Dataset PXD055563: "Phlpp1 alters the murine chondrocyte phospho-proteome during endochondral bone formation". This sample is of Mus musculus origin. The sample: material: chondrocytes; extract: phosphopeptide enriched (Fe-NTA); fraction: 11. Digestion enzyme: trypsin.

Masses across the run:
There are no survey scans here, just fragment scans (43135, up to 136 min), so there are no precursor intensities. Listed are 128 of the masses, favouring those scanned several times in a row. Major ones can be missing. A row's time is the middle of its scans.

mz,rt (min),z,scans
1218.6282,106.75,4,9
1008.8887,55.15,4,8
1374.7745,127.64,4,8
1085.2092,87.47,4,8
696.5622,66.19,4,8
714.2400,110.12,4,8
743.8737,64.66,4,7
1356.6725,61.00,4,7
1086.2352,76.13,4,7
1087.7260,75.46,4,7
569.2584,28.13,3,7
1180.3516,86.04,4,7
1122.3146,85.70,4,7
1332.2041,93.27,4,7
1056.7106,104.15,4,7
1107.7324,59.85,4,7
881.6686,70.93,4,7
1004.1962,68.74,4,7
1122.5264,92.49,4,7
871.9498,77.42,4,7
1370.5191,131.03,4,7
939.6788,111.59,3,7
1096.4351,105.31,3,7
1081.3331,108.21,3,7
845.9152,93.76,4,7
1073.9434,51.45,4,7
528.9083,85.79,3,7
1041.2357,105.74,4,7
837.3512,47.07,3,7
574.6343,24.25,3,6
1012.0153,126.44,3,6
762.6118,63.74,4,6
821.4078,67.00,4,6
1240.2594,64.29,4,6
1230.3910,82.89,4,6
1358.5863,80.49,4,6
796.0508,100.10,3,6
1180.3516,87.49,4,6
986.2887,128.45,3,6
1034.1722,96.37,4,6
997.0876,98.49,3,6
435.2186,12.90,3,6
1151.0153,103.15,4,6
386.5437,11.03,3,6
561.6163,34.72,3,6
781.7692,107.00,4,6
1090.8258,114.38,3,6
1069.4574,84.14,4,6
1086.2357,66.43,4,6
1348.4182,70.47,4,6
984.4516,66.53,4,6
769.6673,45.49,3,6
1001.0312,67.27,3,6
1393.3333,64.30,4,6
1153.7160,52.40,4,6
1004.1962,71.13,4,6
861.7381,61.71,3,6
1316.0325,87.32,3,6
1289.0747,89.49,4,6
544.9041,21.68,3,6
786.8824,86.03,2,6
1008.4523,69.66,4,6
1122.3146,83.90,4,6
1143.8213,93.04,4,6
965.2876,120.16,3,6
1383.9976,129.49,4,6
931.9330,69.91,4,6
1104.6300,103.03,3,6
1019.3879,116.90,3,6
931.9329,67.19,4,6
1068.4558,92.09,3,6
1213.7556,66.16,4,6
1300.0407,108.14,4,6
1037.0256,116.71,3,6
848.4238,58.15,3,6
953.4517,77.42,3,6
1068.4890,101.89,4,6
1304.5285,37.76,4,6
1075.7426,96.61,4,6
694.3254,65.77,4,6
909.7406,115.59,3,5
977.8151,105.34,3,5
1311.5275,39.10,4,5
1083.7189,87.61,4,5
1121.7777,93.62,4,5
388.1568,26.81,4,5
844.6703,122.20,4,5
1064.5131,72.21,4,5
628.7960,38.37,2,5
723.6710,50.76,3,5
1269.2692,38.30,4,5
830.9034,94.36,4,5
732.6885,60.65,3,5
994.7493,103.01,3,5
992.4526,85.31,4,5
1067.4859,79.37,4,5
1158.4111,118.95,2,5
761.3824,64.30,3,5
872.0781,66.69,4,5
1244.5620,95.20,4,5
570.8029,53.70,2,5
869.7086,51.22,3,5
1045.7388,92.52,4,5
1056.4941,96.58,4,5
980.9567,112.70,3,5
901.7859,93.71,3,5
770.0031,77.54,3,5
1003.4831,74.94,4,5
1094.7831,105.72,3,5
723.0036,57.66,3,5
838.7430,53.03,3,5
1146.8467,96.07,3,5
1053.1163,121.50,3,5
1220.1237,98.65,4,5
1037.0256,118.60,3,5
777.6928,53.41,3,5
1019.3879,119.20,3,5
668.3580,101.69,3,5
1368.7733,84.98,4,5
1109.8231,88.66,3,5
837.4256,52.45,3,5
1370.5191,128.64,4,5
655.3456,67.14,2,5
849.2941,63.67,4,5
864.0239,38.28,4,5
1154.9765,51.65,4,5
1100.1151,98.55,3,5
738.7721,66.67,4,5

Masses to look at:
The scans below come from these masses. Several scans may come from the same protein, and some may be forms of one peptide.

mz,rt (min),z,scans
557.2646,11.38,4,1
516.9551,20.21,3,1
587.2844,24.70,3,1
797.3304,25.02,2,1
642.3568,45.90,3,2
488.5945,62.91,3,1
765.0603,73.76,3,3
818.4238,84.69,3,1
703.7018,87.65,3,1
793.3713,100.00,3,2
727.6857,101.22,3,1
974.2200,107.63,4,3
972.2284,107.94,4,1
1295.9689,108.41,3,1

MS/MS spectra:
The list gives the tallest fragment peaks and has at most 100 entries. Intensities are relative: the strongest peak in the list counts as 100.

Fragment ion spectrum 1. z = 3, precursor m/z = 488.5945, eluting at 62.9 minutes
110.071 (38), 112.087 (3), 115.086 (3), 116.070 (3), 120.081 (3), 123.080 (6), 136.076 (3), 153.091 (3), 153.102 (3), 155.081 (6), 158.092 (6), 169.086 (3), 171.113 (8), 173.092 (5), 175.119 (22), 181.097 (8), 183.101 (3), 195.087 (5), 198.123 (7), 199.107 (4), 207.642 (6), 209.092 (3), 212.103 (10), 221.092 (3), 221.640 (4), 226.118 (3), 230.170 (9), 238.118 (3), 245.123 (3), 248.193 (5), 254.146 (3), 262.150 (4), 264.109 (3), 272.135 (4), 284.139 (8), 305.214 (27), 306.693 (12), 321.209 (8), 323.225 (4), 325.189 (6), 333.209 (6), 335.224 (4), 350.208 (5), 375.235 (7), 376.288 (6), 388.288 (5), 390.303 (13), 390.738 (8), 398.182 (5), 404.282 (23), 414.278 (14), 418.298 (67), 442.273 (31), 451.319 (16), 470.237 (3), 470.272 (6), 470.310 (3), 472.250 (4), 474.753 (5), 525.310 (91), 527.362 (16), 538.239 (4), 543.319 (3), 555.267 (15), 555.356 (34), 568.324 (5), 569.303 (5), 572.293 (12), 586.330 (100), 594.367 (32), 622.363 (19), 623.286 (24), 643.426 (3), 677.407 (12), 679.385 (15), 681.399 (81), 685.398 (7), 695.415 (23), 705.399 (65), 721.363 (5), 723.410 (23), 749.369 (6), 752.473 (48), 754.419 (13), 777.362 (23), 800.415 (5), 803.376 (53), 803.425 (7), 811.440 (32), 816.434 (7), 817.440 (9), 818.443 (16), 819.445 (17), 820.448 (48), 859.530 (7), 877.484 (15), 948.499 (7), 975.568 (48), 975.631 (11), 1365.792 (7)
Identified fragments: y1 175.119, y2 262.150, y3 375.235, y5 586.330, y6 685.398, b1 418.298, b2 555.356, b3++ 306.693, y1-NH3 158.092, y2-NH3 245.123, y4-NH3 472.250, y5-H2O 568.324, y5-NH3 569.303, y7-H3PO4 754.419, y8-H3PO4 811.440, y9-H3PO4 948.499, y9-H3PO4++ 474.753, b3-H2O 594.367, b4-H3PO4 681.399, b5-H3PO4++ 390.738, a1 390.303, a2 527.362, internal PNL 325.189, imm. H 110.071, imm. R-NH3 112.087, whole tag 305.214
Putative IDs:
#1 (+304.21)-LHGS(+79.97)VPNLSR [99%]

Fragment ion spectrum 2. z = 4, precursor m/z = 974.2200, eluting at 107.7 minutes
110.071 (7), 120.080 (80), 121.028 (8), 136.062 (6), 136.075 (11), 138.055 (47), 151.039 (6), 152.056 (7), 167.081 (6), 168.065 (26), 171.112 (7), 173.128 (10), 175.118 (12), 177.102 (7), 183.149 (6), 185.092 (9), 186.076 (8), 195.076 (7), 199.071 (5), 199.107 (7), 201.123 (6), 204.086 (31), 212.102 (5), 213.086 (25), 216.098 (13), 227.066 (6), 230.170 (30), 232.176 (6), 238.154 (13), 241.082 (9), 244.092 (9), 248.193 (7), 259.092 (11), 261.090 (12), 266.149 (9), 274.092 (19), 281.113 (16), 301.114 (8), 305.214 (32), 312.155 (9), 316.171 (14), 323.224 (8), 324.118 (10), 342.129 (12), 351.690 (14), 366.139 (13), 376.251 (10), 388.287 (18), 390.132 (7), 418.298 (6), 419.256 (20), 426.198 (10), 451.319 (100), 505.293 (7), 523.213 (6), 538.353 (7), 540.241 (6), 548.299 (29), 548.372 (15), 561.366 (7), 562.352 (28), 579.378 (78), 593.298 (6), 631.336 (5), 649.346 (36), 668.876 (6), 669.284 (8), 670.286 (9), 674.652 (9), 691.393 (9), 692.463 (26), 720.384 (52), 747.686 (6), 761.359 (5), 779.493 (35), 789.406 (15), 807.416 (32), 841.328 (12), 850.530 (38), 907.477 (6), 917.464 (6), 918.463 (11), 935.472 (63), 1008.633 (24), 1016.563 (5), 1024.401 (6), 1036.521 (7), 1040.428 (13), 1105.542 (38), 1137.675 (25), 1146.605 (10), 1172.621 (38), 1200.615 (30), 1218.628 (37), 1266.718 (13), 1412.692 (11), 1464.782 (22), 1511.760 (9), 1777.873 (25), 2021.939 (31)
Identified fragments: y1 451.319, y2 579.378, y3 692.463, y4 779.493, y5 850.530, b1 419.256, b2 548.299, b3 649.346, b4 720.384, b5 807.416, b6 935.472, b7 1036.521, y2-H2O 561.366, y2-NH3 562.352, b3-H2O 631.336, b5-H2O 789.406, b6-H2O 917.464, b8-H3PO4 1105.542, b9-H3PO4 1218.628, a6 907.477, internal NEG 301.114, internal PDV 312.155, internal MEE 390.132, internal PDVN 426.198, internal PDVNN 540.241, internal PDVNNE 669.284, whole tag 305.214
Putative IDs:
#1 (+304.21)-NETASQTS(+79.97)LPDVNNEGDQAVMEETVASLQK(+304.21) [85%]
#2 another sequence or form [15%]

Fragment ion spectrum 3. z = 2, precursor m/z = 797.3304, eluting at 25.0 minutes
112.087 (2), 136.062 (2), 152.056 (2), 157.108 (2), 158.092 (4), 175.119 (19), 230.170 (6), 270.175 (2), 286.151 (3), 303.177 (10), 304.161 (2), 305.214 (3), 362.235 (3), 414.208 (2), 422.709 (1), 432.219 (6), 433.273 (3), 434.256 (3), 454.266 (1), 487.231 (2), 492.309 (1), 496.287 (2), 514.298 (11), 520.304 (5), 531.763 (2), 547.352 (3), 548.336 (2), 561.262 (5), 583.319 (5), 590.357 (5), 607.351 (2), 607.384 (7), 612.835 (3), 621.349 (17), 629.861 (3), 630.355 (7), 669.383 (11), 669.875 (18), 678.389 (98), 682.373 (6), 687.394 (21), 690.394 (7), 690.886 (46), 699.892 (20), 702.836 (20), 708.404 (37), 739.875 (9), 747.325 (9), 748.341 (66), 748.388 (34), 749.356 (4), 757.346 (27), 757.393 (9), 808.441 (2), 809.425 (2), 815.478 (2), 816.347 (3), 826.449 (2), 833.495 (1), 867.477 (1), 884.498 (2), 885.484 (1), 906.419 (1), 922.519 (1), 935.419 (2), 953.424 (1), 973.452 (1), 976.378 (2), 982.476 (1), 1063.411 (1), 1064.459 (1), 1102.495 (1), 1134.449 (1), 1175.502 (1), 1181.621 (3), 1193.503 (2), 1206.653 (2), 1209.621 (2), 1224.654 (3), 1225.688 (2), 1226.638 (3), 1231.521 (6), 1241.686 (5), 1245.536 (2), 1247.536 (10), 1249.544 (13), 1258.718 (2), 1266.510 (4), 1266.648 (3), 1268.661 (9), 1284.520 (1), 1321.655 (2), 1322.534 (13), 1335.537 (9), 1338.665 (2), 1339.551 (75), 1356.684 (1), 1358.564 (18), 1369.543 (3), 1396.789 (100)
Identified fragments: y1 175.119, y3 303.177, y4 432.219, y5 561.262, y7 747.325, b1 362.235, b2 433.273, b3 520.304, y1-H2O 157.108, y1-NH3 158.092, y3-NH3 286.151, y4-H2O 414.208, y8-H3PO4 816.347, y9-H3PO4 976.378, y10-H3PO4 1063.411, y11-H3PO4 1134.449, b5-H3PO4 749.356, b7-H3PO4 935.419, b8-H3PO4 1064.459, b9-H3PO4 1193.503, a3 492.309, p-H3PO4++ 748.341, imm. R-NH3 112.087, whole tag 305.214
Putative IDs:
#1 (+304.21)-GASC(+57.02)S(+79.97)GEEEGAR [99%]

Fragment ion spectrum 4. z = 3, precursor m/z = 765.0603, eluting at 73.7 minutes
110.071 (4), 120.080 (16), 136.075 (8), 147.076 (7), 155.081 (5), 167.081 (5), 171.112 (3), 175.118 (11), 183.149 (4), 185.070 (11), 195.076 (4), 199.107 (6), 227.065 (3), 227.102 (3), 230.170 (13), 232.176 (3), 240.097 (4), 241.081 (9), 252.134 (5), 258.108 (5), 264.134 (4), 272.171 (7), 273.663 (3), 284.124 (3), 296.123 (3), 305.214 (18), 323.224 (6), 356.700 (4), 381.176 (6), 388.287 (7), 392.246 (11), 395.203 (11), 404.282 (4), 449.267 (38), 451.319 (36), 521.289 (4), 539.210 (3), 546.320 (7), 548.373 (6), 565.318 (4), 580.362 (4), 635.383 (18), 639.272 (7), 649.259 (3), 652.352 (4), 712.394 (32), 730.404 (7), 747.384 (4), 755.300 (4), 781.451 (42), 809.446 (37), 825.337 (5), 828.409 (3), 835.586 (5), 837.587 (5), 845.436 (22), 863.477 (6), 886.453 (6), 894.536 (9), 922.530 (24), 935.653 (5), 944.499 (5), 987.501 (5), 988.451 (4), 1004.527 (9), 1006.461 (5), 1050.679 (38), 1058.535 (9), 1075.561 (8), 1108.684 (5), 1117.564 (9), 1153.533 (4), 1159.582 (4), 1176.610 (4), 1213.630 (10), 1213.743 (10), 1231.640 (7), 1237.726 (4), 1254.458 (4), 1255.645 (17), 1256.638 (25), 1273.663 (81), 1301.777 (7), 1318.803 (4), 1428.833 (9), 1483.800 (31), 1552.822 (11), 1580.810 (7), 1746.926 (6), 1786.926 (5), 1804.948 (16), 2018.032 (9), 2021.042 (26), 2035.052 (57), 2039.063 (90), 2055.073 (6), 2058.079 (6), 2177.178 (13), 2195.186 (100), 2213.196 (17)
Identified fragments: y1 175.118, y2 272.171, y9 1004.527, y10 1075.561, y11 1176.610, y12 1273.663, y14 1483.800, b1 392.246, b2 449.267, b3 546.320, b8 1117.564, y5-NH3 565.318, y6-NH3 652.352, y8-NH3 886.453, y9-NH3 987.501, y10-NH3 1058.535, y11-NH3 1159.582, y12-H2O 1255.645, y12-NH3 1256.638, y15-H3PO4 1552.822, y17-H3PO4 1746.926, b5-H3PO4 712.394, b6-H3PO4 809.446, b7-H3PO4 922.530, internal GPP 252.134, imm. F 120.080, whole tag 305.214
Putative IDs:
#1 (+304.21)-SGPPS(+79.97)PLPTATSFSGPRPR [99%]

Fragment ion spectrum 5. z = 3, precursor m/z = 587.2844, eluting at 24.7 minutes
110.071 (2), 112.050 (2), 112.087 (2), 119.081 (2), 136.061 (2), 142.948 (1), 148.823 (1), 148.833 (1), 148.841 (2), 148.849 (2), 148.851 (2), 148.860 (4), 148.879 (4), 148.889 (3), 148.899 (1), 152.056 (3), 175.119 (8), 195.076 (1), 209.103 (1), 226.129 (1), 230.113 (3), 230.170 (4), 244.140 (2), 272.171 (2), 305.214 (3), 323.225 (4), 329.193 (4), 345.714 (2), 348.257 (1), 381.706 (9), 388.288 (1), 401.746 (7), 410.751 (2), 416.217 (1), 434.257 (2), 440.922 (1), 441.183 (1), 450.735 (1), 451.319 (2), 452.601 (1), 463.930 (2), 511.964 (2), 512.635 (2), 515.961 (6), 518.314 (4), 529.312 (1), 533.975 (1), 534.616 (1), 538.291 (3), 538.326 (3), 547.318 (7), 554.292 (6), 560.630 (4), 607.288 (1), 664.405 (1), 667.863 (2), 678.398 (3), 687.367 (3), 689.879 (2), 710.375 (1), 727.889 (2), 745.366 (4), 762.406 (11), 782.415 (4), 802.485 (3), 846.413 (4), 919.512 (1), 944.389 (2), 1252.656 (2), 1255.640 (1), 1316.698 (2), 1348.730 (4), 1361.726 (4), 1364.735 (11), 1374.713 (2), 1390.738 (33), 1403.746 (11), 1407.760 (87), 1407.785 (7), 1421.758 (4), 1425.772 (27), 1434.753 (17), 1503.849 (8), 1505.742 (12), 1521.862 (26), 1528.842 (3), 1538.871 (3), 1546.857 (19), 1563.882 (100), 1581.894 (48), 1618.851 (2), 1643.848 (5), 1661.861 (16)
Identified fragments: y1 175.119, b1 434.257, b4 762.406, b4++ 381.706, y2-H3PO4 244.140, y5-H3PO4++ 450.735, imm. R-NH3 112.087, whole tag 305.214
Putative IDs:
#1 (+304.21)-ERGDS(+79.97)K(+304.21)GS(+79.97)R [90%]

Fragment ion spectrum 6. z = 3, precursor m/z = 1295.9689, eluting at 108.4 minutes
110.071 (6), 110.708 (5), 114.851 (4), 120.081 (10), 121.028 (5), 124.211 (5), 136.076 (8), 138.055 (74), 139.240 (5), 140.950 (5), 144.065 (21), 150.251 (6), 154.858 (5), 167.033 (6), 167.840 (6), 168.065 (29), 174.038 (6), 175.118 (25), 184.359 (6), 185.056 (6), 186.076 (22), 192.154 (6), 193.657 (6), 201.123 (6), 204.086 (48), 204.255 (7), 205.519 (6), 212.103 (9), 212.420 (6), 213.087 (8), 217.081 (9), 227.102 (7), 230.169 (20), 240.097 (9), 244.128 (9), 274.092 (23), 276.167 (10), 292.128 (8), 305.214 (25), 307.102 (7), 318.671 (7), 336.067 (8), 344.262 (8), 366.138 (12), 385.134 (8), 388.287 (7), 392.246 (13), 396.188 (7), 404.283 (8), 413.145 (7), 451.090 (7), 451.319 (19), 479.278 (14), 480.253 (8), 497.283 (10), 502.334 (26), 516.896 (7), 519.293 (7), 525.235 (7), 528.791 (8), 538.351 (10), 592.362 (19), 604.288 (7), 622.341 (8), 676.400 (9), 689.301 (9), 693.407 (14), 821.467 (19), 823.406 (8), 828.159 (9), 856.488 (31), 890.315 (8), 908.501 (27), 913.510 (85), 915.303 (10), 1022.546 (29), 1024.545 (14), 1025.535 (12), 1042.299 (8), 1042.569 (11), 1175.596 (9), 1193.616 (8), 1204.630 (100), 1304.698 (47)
Identified fragments: y1 175.118, y2 276.167, y4 502.334, y8 856.488, y9 913.510, y11 1204.630, b1 392.246, b2 479.278, b3 592.362, b4 693.407, b5 821.467, b6 908.501, b7 1022.546, y10-NH3 1024.545, internal GPG 212.103, imm. Y 136.076, whole tag 305.214
Putative IDs:
#1 (+304.21)-SSLTQSNTS(+79.97)LGSDSTLSSTSGSLVYQGPGAELLTR [25%]
#2 (+304.21)-SSLTQSNT(+79.97)SLGSDSTLSSTSGSLVYQGPGAELLTR [20%]
#3 (+304.21)-SSLTQSNTSLGS(+79.97)DSTLSSTSGSLVYQGPGAELLTR [10%]
#4 (+304.21)-SSLTQSNTSLGSDS(+79.97)TLSSTSGSLVYQGPGAELLTR [5%]
#5 another sequence or form [40%]
Same sequence; the site is what is uncertain.

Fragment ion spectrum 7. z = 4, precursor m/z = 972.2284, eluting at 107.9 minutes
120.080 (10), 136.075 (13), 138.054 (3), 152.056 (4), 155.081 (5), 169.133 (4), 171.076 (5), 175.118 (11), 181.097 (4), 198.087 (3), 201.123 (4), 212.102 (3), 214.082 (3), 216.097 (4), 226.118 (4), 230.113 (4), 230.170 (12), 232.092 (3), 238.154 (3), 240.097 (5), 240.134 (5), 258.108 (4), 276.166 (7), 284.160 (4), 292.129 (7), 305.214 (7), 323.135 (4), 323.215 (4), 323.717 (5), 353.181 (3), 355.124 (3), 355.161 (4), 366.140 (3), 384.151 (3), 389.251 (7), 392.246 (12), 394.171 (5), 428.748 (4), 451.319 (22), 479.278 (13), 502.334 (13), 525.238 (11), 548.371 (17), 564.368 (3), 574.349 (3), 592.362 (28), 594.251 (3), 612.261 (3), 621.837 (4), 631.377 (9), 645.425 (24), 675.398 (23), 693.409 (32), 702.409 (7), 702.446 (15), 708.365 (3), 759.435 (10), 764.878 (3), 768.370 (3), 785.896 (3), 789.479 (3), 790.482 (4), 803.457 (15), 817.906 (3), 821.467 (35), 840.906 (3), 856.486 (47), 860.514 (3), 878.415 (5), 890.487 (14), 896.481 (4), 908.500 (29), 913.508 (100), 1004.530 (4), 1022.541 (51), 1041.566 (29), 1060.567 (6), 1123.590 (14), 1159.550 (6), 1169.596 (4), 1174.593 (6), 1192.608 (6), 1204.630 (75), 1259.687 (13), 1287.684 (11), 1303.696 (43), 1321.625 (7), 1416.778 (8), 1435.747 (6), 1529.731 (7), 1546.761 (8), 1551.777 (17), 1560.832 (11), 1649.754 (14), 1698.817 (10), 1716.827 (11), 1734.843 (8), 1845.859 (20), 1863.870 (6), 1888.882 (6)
Identified fragments: y1 175.118, y2 276.166, y3 389.251, y4 502.334, y5 631.377, y6 702.409, y7 759.435, y8 856.486, y8++ 428.748, y9 913.508, y10 1041.566, y11 1204.630, y12 1303.696, y13 1416.778, y15 1560.832, b1 392.246, b2 479.278, b3 592.362, b4 693.409, b5 821.467, b6 908.500, b7 1022.541, b8 1123.590, y9-NH3 896.481, b3-H2O 574.349, b4-H2O 675.398, b5-H2O 803.457, b6-H2O 890.487, b7-H2O 1004.530, b9-H3PO4 1192.608, a3 564.368, internal GP 155.081, internal QS-H2O 198.087, internal SL 201.123, internal GPG 212.102, internal SGS-H2O 214.082, internal QS 216.097, internal PGA 226.118, internal TQ 230.113, internal SGS 232.092, internal GAE-H2O 240.097, internal GAE 258.108, internal YQ 292.129, internal PGAE 355.161, imm. Y 136.075, whole tag 305.214
Putative IDs:
#1 (+304.21)-SSLTQSNTS(+79.97)LGSDSTLSSTSGSLVYQGPGAELLTR [40%]
#2 (+304.21)-SSLTQSNTSLGS(+79.97)DSTLSSTSGSLVYQGPGAELLTR [15%]
#3 (+304.21)-SSLTQSNTSLGSDS(+79.97)TLSSTSGSLVYQGPGAELLTR [10%]
#4 (+304.21)-SSLTQSNTSLGSDSTLS(+79.97)STSGSLVYQGPGAELLTR [10%]
#5 another sequence or form [25%]
Same sequence; the site is what is uncertain.

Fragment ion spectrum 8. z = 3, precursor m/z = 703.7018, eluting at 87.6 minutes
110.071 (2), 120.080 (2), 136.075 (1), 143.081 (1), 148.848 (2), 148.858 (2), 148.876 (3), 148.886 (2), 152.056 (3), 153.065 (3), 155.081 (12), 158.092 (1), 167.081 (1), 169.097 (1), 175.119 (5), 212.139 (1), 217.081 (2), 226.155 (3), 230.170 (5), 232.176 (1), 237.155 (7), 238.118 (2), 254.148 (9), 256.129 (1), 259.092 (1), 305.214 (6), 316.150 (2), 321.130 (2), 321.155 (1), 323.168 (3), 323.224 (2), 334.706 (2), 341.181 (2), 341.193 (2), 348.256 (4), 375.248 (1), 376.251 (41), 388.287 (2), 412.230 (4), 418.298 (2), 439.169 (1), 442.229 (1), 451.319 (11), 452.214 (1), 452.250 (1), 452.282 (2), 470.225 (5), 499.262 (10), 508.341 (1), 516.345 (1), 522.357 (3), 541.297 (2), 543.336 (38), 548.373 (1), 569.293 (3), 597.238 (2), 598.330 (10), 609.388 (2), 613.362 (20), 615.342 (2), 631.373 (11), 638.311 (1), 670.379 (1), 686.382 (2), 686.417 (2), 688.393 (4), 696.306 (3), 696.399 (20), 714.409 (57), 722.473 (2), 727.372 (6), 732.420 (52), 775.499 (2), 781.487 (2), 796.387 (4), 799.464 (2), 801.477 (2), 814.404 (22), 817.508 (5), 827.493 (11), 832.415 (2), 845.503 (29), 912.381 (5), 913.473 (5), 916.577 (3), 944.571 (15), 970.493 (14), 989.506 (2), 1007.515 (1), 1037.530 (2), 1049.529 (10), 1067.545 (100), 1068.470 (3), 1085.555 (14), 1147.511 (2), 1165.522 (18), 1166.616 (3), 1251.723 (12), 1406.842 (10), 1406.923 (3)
Identified fragments: y1 175.119, y3 439.169, y5 597.238, y6 696.306, y8 912.381, y10 1068.470, y11 1165.522, b1 376.251, b4 631.373, b5 732.420, b6 845.503, b7 944.571, y1-NH3 158.092, y3-H3PO4 341.193, y4-H3PO4 412.230, y5-H3PO4 499.262, y6-H3PO4 598.330, y7-H3PO4 727.372, y8-H3PO4 814.404, y9-H3PO4 913.473, y10-H3PO4 970.493, y11-H3PO4 1067.545, y11-H2O 1147.511, y12-H3PO4 1166.616, b4-H2O 613.362, b5-H2O 714.409, b6-H2O 827.493, a1 348.256, a3 516.345, a6 817.508, a7 916.577, internal PG 155.081, internal PA 169.097, internal SE 217.081, internal PAS-H2O 238.118, internal VPG 254.148, internal PAS 256.129, internal VSE 316.150, internal PGVS 341.181, internal PGVSE 470.225, internal PGVSEV 569.293, whole tag 305.214
Putative IDs:
#1 (+304.21)-APASTLVPGVSEVSAS(+79.97)PR [99%]
Apparently also in the isolation window: (+304.21)-FYALSAK(+304.21) (2+), giving y1 451.319, y2 522.357, y3 609.388, b2 615.342, b3 686.382, y4 722.473, b4 799.464

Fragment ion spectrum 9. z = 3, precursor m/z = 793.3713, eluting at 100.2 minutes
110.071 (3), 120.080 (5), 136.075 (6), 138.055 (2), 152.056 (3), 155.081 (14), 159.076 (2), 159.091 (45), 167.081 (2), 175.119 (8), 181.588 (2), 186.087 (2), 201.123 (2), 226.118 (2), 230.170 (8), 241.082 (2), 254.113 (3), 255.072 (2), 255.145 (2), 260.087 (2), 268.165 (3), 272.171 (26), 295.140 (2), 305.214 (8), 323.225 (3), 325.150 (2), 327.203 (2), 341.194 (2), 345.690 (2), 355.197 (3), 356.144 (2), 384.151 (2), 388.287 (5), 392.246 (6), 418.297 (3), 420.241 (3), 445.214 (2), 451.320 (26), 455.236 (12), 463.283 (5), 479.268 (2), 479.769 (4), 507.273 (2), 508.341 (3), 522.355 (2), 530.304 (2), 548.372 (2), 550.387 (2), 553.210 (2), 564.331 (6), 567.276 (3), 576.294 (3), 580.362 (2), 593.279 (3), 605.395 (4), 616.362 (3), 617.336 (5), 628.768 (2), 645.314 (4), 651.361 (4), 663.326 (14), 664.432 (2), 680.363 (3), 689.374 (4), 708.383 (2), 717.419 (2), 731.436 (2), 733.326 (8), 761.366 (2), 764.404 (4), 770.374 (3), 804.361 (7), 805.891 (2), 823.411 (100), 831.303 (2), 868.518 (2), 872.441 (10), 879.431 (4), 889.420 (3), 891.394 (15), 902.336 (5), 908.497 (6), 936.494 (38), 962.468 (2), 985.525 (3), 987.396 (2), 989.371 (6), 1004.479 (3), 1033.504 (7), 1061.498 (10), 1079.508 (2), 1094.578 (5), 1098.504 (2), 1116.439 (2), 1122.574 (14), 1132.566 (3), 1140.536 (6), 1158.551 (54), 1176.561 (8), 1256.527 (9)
Identified fragments: y1 175.119, y2 272.171, y4 553.210, y6 831.303, y7 902.336, y8 989.371, y11 1256.527, y11++ 628.768, b1 392.246, b2 463.283, b3 564.331, b4 651.361, b5 708.383, b6 823.411, b7 936.494, b8 1122.574, y2-NH3 255.145, y3-H3PO4 341.194, y4-H3PO4 455.236, y6-H3PO4 733.326, y7-H3PO4 804.361, y8-H3PO4 891.394, y9-H3PO4 1004.479, y10-H3PO4 1061.498, y11-H3PO4 1158.551, a7 908.497, a8 1094.578, internal PG 155.081, internal SA 159.076, internal LS 201.123, internal SGD 260.087, internal PGL 268.165, internal PGLS 355.197, imm. Y 136.075, imm. W 159.091, whole tag 305.214
Putative IDs:
#1 (+304.21)-SATSGDIWPGLSAYDNS(+79.97)PR [99%]

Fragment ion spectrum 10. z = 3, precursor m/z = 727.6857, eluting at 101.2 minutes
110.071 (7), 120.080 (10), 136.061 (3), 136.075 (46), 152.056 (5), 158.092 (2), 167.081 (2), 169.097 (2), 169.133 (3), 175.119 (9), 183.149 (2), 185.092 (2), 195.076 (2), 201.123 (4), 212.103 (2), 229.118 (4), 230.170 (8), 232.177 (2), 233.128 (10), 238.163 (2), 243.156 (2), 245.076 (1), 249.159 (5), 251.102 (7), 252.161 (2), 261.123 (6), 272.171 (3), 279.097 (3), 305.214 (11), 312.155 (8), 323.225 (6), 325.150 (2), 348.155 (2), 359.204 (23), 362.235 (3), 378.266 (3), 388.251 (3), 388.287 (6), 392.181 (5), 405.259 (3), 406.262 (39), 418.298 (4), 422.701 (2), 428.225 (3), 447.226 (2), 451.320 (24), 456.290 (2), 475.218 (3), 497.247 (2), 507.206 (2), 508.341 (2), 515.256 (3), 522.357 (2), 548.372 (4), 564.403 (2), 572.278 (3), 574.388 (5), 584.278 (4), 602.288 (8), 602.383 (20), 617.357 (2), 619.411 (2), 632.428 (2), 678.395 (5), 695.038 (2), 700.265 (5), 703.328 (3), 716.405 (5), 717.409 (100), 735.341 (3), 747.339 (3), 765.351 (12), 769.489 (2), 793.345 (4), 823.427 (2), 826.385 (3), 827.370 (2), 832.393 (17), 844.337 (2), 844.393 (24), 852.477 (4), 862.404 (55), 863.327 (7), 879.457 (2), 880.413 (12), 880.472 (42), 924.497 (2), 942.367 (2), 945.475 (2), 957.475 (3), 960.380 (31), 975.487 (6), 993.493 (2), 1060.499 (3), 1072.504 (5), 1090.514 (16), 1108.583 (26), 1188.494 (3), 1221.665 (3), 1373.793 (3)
Identified fragments: y1 175.119, y3 359.204, y6 700.265, y7 863.327, y8 960.380, y10 1188.494, b1 406.262, b3 602.383, b4 717.409, b5 880.472, b7 1108.583, b8 1221.665, y1-NH3 158.092, y4-H3PO4 428.225, y5-H3PO4 515.256, y6-H3PO4 602.288, y7-H3PO4 765.351, y8-H3PO4 862.404, y8-H2O 942.367, y9-H3PO4 975.487, y10-H3PO4 1090.514, a1 378.266, a3 574.388, a5 852.477, internal PS-H2O 167.081, internal PS 185.092, internal ID-CO 201.123, internal ID 229.118, internal PY-CO 233.128, internal YS 251.102, internal PY 261.123, internal DY 279.097, internal PVD 312.155, internal PYS 348.155, internal DYI 392.181, internal PVDY 475.218, internal DYID 507.206, internal PVDYID 703.328, imm. Y 136.075, whole tag 305.214
Putative IDs:
#1 (+304.21)-TPVDYIDLPYSSS(+79.97)PSR [90%]
#2 (+304.21)-TPVDYIDLPYSS(+79.97)SPSR [5%]
Same sequence; the site is what is uncertain.

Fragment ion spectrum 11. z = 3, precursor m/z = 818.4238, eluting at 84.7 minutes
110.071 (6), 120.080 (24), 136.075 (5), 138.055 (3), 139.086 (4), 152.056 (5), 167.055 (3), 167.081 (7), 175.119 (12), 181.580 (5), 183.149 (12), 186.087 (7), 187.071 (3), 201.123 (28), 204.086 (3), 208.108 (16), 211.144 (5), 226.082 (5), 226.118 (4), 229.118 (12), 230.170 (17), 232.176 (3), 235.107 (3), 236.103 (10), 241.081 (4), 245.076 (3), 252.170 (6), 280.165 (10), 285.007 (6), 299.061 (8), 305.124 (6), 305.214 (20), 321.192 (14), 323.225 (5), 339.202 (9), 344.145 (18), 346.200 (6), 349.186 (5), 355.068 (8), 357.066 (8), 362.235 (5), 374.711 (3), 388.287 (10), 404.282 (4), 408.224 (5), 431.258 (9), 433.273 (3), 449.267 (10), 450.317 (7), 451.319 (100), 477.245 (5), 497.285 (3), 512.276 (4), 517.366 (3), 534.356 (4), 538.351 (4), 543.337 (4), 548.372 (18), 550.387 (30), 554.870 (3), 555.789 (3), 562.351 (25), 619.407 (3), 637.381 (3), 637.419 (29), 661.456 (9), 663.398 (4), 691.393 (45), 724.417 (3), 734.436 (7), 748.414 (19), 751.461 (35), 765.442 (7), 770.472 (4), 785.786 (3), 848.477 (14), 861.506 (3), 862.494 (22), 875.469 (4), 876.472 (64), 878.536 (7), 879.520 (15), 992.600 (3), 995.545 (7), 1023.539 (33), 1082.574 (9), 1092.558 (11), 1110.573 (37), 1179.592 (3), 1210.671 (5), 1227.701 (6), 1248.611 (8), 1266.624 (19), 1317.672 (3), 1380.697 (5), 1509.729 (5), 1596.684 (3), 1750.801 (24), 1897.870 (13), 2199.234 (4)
Identified fragments: y1 451.319, y2 550.387, y3 637.419, y4 751.461, y5 879.520, y6 992.600, b1 362.235, b2 449.267, b3 562.351, b4 691.393, b5 748.414, b6 876.472, b7 1023.539, b8 1110.573, y3-H2O 619.407, y4-NH3 734.436, y5-H2O 861.506, y5-NH3 862.494, b2-H2O 431.258, b8-H2O 1092.558, b9-H2O 1179.592, b10-H3PO4 1266.624, a3 534.356, a4 663.398, a6 848.477, a7 995.545, a8 1082.574, internal PI-CO 183.149, internal GQ 186.087, internal EG 187.071, internal SL 201.123, internal PI 211.144, internal FS 235.107, internal PIQ 339.202, imm. F 120.080, whole tag 305.214
Putative IDs:
#1 (+304.21)-GSLEGQFSSS(+79.97)PIQNSVK(+304.21) [90%]
#2 (+304.21)-GSLEGQFSS(+79.97)SPIQNSVK(+304.21) [5%]
Same sequence; the site is what is uncertain.

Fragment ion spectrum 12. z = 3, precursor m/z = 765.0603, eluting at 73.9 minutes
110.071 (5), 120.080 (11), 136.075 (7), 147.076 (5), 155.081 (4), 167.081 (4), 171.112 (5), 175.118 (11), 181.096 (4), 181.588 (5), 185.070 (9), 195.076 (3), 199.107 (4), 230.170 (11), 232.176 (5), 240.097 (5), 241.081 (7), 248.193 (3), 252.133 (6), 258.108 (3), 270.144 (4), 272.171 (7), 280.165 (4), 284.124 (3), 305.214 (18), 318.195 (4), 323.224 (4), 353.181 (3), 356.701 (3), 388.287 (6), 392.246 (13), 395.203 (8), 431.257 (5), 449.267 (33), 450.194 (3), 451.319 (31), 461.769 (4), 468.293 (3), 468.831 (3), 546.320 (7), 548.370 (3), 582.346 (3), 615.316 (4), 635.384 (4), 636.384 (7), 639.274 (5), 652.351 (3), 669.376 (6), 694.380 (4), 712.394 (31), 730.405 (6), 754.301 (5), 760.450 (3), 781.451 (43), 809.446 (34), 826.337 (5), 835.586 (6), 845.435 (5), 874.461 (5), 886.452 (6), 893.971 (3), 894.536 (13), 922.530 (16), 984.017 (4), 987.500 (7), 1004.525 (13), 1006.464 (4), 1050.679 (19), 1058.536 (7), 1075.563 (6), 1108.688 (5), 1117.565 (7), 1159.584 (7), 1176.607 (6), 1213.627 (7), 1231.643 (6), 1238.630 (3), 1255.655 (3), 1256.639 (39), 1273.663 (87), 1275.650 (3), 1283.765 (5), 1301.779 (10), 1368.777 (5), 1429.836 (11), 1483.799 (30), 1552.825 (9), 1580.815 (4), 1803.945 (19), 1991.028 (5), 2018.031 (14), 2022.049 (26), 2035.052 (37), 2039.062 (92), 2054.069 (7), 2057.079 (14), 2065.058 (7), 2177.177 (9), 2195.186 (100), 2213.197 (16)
Same precursor as scan 4 and at about the same time. Shared peaks include that scan's b8, y1, y2, y9, y10, y11, y12 and y14.
Identified fragments: y1 175.118, y2 272.171, y5 582.346, y6 669.376, y9 1004.525, y10 1075.563, y11 1176.607, y12 1273.663, y14 1483.799, b1 392.246, b2 449.267, b3 546.320, b8 1117.565, y6-NH3 652.351, y8-NH3 886.452, y9-NH3 987.500, y10-NH3 1058.536, y11-NH3 1159.584, y12-H2O 1255.655, y12-NH3 1256.639, y15-H3PO4 1552.825, y18-H3PO4 1803.945, b2-H2O 431.257, b5-H3PO4 712.394, b6-H3PO4 809.446, b7-H3PO4 922.530, internal GPP 252.133, internal PTA 270.144, imm. F 120.080, whole tag 305.214
Putative IDs:
#1 (+304.21)-SGPPS(+79.97)PLPTATSFSGPRPR [99%]

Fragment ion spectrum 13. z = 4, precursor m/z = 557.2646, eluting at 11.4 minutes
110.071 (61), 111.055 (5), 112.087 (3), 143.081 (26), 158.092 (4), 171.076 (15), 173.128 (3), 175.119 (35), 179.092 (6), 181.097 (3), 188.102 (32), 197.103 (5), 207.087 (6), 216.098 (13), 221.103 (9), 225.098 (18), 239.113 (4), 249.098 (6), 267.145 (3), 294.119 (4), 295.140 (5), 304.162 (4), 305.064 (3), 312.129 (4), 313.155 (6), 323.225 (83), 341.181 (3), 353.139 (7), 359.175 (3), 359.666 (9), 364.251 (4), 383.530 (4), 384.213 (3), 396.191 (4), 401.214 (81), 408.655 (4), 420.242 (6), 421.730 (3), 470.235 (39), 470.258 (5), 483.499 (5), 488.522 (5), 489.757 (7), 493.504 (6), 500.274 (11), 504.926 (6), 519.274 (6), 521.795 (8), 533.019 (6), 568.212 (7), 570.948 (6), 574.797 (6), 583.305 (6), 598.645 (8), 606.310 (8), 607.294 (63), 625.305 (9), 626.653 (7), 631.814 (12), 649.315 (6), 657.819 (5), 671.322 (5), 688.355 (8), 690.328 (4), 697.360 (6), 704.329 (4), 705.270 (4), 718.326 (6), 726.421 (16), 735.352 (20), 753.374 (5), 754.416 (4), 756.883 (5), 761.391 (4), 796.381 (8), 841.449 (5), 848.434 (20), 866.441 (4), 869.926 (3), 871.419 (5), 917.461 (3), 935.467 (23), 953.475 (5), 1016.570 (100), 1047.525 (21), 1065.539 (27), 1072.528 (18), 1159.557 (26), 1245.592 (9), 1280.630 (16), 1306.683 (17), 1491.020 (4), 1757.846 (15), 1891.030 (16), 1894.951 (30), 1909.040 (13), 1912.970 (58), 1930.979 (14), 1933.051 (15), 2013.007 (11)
Identified fragments: y1 175.119, y2 304.162, y3 401.214, y4 568.212, y5 705.270, y5++ 353.139, b9 1280.630, b10++ 697.360, b11++ 761.391, y1-NH3 158.092, y4-H3PO4 470.235, y5-H3PO4 607.294, y6-H3PO4 735.352, y6-NH3++ 408.655, y7-H3PO4 848.434, y8-H3PO4 935.467, y9-H3PO4 1072.528, y10-H3PO4 1159.557, b9-H2O++ 631.814, b10-H2O++ 688.355, internal SHS-H2O 294.119, internal SHS 312.129, imm. H 110.071, imm. R-NH3 112.087
Putative IDs:
#1 (+304.21)-NTPSQHSHSIQHS(+79.97)PER [99%]

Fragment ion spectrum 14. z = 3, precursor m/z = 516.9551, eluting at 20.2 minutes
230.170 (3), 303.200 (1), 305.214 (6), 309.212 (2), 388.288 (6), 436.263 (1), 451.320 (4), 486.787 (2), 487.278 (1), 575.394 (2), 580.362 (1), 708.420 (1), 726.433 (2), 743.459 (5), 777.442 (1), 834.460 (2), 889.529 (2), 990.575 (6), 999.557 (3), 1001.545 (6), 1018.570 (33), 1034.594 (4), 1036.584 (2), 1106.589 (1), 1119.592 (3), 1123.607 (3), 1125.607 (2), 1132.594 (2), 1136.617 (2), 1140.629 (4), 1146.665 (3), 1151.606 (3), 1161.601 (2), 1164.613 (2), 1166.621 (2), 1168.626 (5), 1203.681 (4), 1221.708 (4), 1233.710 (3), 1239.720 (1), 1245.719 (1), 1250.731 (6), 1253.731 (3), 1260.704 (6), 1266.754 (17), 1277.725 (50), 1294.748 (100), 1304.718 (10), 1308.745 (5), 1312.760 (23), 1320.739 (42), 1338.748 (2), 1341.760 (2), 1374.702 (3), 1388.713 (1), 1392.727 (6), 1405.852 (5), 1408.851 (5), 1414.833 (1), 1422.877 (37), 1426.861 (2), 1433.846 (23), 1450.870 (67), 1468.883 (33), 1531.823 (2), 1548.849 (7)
Identified fragments: y1 451.320, y2 580.362, y3 708.420, b2++ 309.212, y4-H3PO4 777.442, y5-H3PO4 834.460, y6-H3PO4 990.575, b4-H3PO4 743.459, b5-H3PO4++ 436.263, p 1548.849, whole tag 305.214
Putative IDs:
#1 (+304.21)-RRGS(+79.97)QEK(+304.21) [90%]

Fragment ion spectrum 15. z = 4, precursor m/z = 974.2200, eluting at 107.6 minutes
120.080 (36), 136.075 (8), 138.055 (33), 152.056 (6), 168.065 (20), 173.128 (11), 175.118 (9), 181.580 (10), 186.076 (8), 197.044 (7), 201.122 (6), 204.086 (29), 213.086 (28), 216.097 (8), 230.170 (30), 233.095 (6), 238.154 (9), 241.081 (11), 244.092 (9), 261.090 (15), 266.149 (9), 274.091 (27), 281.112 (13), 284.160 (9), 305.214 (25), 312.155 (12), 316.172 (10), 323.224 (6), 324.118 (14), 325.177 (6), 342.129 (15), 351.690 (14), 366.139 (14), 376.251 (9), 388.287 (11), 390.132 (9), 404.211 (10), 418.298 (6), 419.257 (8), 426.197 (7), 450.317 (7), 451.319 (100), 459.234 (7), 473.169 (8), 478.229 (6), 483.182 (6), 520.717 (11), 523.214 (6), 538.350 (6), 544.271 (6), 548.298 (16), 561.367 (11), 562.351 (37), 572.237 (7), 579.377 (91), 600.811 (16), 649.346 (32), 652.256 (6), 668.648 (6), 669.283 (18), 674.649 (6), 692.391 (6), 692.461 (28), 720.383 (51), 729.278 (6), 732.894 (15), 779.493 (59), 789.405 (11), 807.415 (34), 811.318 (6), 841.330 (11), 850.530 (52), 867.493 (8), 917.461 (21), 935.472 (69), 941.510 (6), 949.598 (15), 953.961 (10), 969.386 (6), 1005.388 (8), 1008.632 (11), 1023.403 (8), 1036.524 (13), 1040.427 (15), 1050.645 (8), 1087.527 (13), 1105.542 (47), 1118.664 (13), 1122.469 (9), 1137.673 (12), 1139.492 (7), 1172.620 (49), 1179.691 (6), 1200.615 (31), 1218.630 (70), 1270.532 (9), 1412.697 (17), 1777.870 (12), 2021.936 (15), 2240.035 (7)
The same precursor as scan 2 and at about the same time. The peaks in common include scan 2's b5, b6, b7, y1, y2, y3, y4 and y5.
Identified fragments: y1 451.319, y2 579.377, y3 692.461, y4 779.493, y5 850.530, y6 949.598, y7 1050.645, y8 1179.691, b1 419.257, b2 548.298, b3 649.346, b4 720.383, b5 807.415, b6 935.472, b7 1036.524, y2-H2O 561.367, y2-NH3 562.351, b5-H2O 789.405, b6-H2O 917.461, b8-H3PO4 1105.542, b9-H3PO4 1218.630, a4 692.391, internal TV-CO 173.128, internal TV 201.122, internal PD 213.086, internal SQ 216.097, internal ME-CO 233.095, internal NE 244.092, internal ME 261.090, internal PDV 312.155, internal MEE 390.132, internal PDVN 426.197, internal PDVNNE 669.283, whole tag 305.214
Putative IDs:
#1 (+304.21)-NETASQTS(+79.97)LPDVNNEGDQAVMEETVASLQK(+304.21) [95%]

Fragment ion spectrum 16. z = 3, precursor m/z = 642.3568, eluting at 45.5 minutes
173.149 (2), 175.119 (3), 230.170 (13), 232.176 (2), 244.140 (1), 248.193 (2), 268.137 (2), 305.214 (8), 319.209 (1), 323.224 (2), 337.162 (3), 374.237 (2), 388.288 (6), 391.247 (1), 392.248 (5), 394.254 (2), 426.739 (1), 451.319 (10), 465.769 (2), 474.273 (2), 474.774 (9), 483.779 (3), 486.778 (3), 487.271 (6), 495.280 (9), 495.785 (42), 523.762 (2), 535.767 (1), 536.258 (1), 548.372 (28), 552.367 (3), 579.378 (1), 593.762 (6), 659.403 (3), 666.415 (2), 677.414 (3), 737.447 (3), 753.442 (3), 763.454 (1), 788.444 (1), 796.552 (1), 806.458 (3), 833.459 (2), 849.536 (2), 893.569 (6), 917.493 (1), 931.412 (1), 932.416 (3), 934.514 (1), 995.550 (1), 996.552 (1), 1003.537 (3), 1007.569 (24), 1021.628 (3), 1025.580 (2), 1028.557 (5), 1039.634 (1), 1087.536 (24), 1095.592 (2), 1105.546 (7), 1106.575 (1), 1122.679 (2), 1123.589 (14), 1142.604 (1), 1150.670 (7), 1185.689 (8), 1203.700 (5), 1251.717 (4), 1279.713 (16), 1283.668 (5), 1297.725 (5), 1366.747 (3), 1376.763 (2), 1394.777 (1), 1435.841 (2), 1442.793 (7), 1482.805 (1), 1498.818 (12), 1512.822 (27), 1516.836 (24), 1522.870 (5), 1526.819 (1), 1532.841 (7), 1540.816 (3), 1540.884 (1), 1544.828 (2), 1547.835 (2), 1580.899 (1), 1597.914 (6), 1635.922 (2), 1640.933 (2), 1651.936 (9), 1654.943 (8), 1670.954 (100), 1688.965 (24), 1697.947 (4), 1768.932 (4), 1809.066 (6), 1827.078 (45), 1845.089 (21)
Identified fragments: y1 451.319, y2 548.372, y3 677.414, y4 806.458, y5 934.514, b1 392.248, y3-H2O 659.403, y4-H2O 788.444, y5-NH3 917.493, y6-H3PO4 1003.537, y7-H3PO4 1435.841, b3-H3PO4 893.569, b3-H2O++ 487.271, b4-H3PO4 1021.628, b5-H3PO4 1150.670, b6-H3PO4 1279.713, b7-H3PO4 1376.763, a2 796.552, whole tag 305.214
Putative IDs:
#1 (+304.21)-SK(+304.21)S(+79.97)QEEPK(+304.21) [85%]
#2 another sequence or form [15%]

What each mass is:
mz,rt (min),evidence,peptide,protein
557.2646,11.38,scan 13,(+304.21)-NTPSQHSHSIQHS(+79.97)PER,Bclaf1
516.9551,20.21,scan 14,(+304.21)-RRGS(+79.97)QEK(+304.21),Bclaf1
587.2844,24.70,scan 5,(+304.21)-ERGDS(+79.97)K(+304.21)GS(+79.97)R,Bclaf1
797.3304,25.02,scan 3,(+304.21)-GASC(+57.02)S(+79.97)GEEEGAR,Rab11fip5
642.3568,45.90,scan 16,(+304.21)-SK(+304.21)S(+79.97)QEEPK(+304.21),Bclaf1
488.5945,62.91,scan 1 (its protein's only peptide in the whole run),(+304.21)-LHGS(+79.97)VPNLSR,Osbpl7 (rests on one peptide)
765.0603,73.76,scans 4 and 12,(+304.21)-SGPPS(+79.97)PLPTATSFSGPRPR,Srcap
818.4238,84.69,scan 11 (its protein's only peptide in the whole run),(+304.21)-GSLEGQFSSS(+79.97)PIQNSVK(+304.21) (site uncertain),Bora (rests on one peptide)
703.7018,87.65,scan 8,(+304.21)-APASTLVPGVSEVSAS(+79.97)PR,Srcap
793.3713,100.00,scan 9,(+304.21)-SATSGDIWPGLSAYDNS(+79.97)PR,Bclaf1
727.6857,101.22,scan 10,(+304.21)-TPVDYIDLPYSSS(+79.97)PSR (site uncertain),Sorbs1
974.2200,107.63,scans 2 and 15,(+304.21)-NETASQTS(+79.97)LPDVNNEGDQAVMEETVASLQK(+304.21),Golgb1
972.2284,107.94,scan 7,(+304.21)-SSLTQSNTS(+79.97)LGSDSTLSSTSGSLVYQGPGAELLTR (only a guess),"Rab11fip5, if the peptide is right"
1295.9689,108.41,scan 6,(+304.21)-SSLTQSNTS(+79.97)LGSDSTLSSTSGSLVYQGPGAELLTR (only a guess),"Rab11fip5, if the peptide is right"

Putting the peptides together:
- Scans 4, 8 and 12: 2 peptides of Snf2-related CREBBP activator protein (Srcap, A0A087WQ44). These scans cover residues 1855-1873 and 2817-2834 of its 3271 residues.
- Scans 5, 9, 13, 14 and 16: 5 peptides of Bcl-2-associated transcription factor 1 (Bclaf1, Q8K019). These scans cover residues 158-164, 181-188, 205-223, 255-270 and 705-713 of its 919 residues.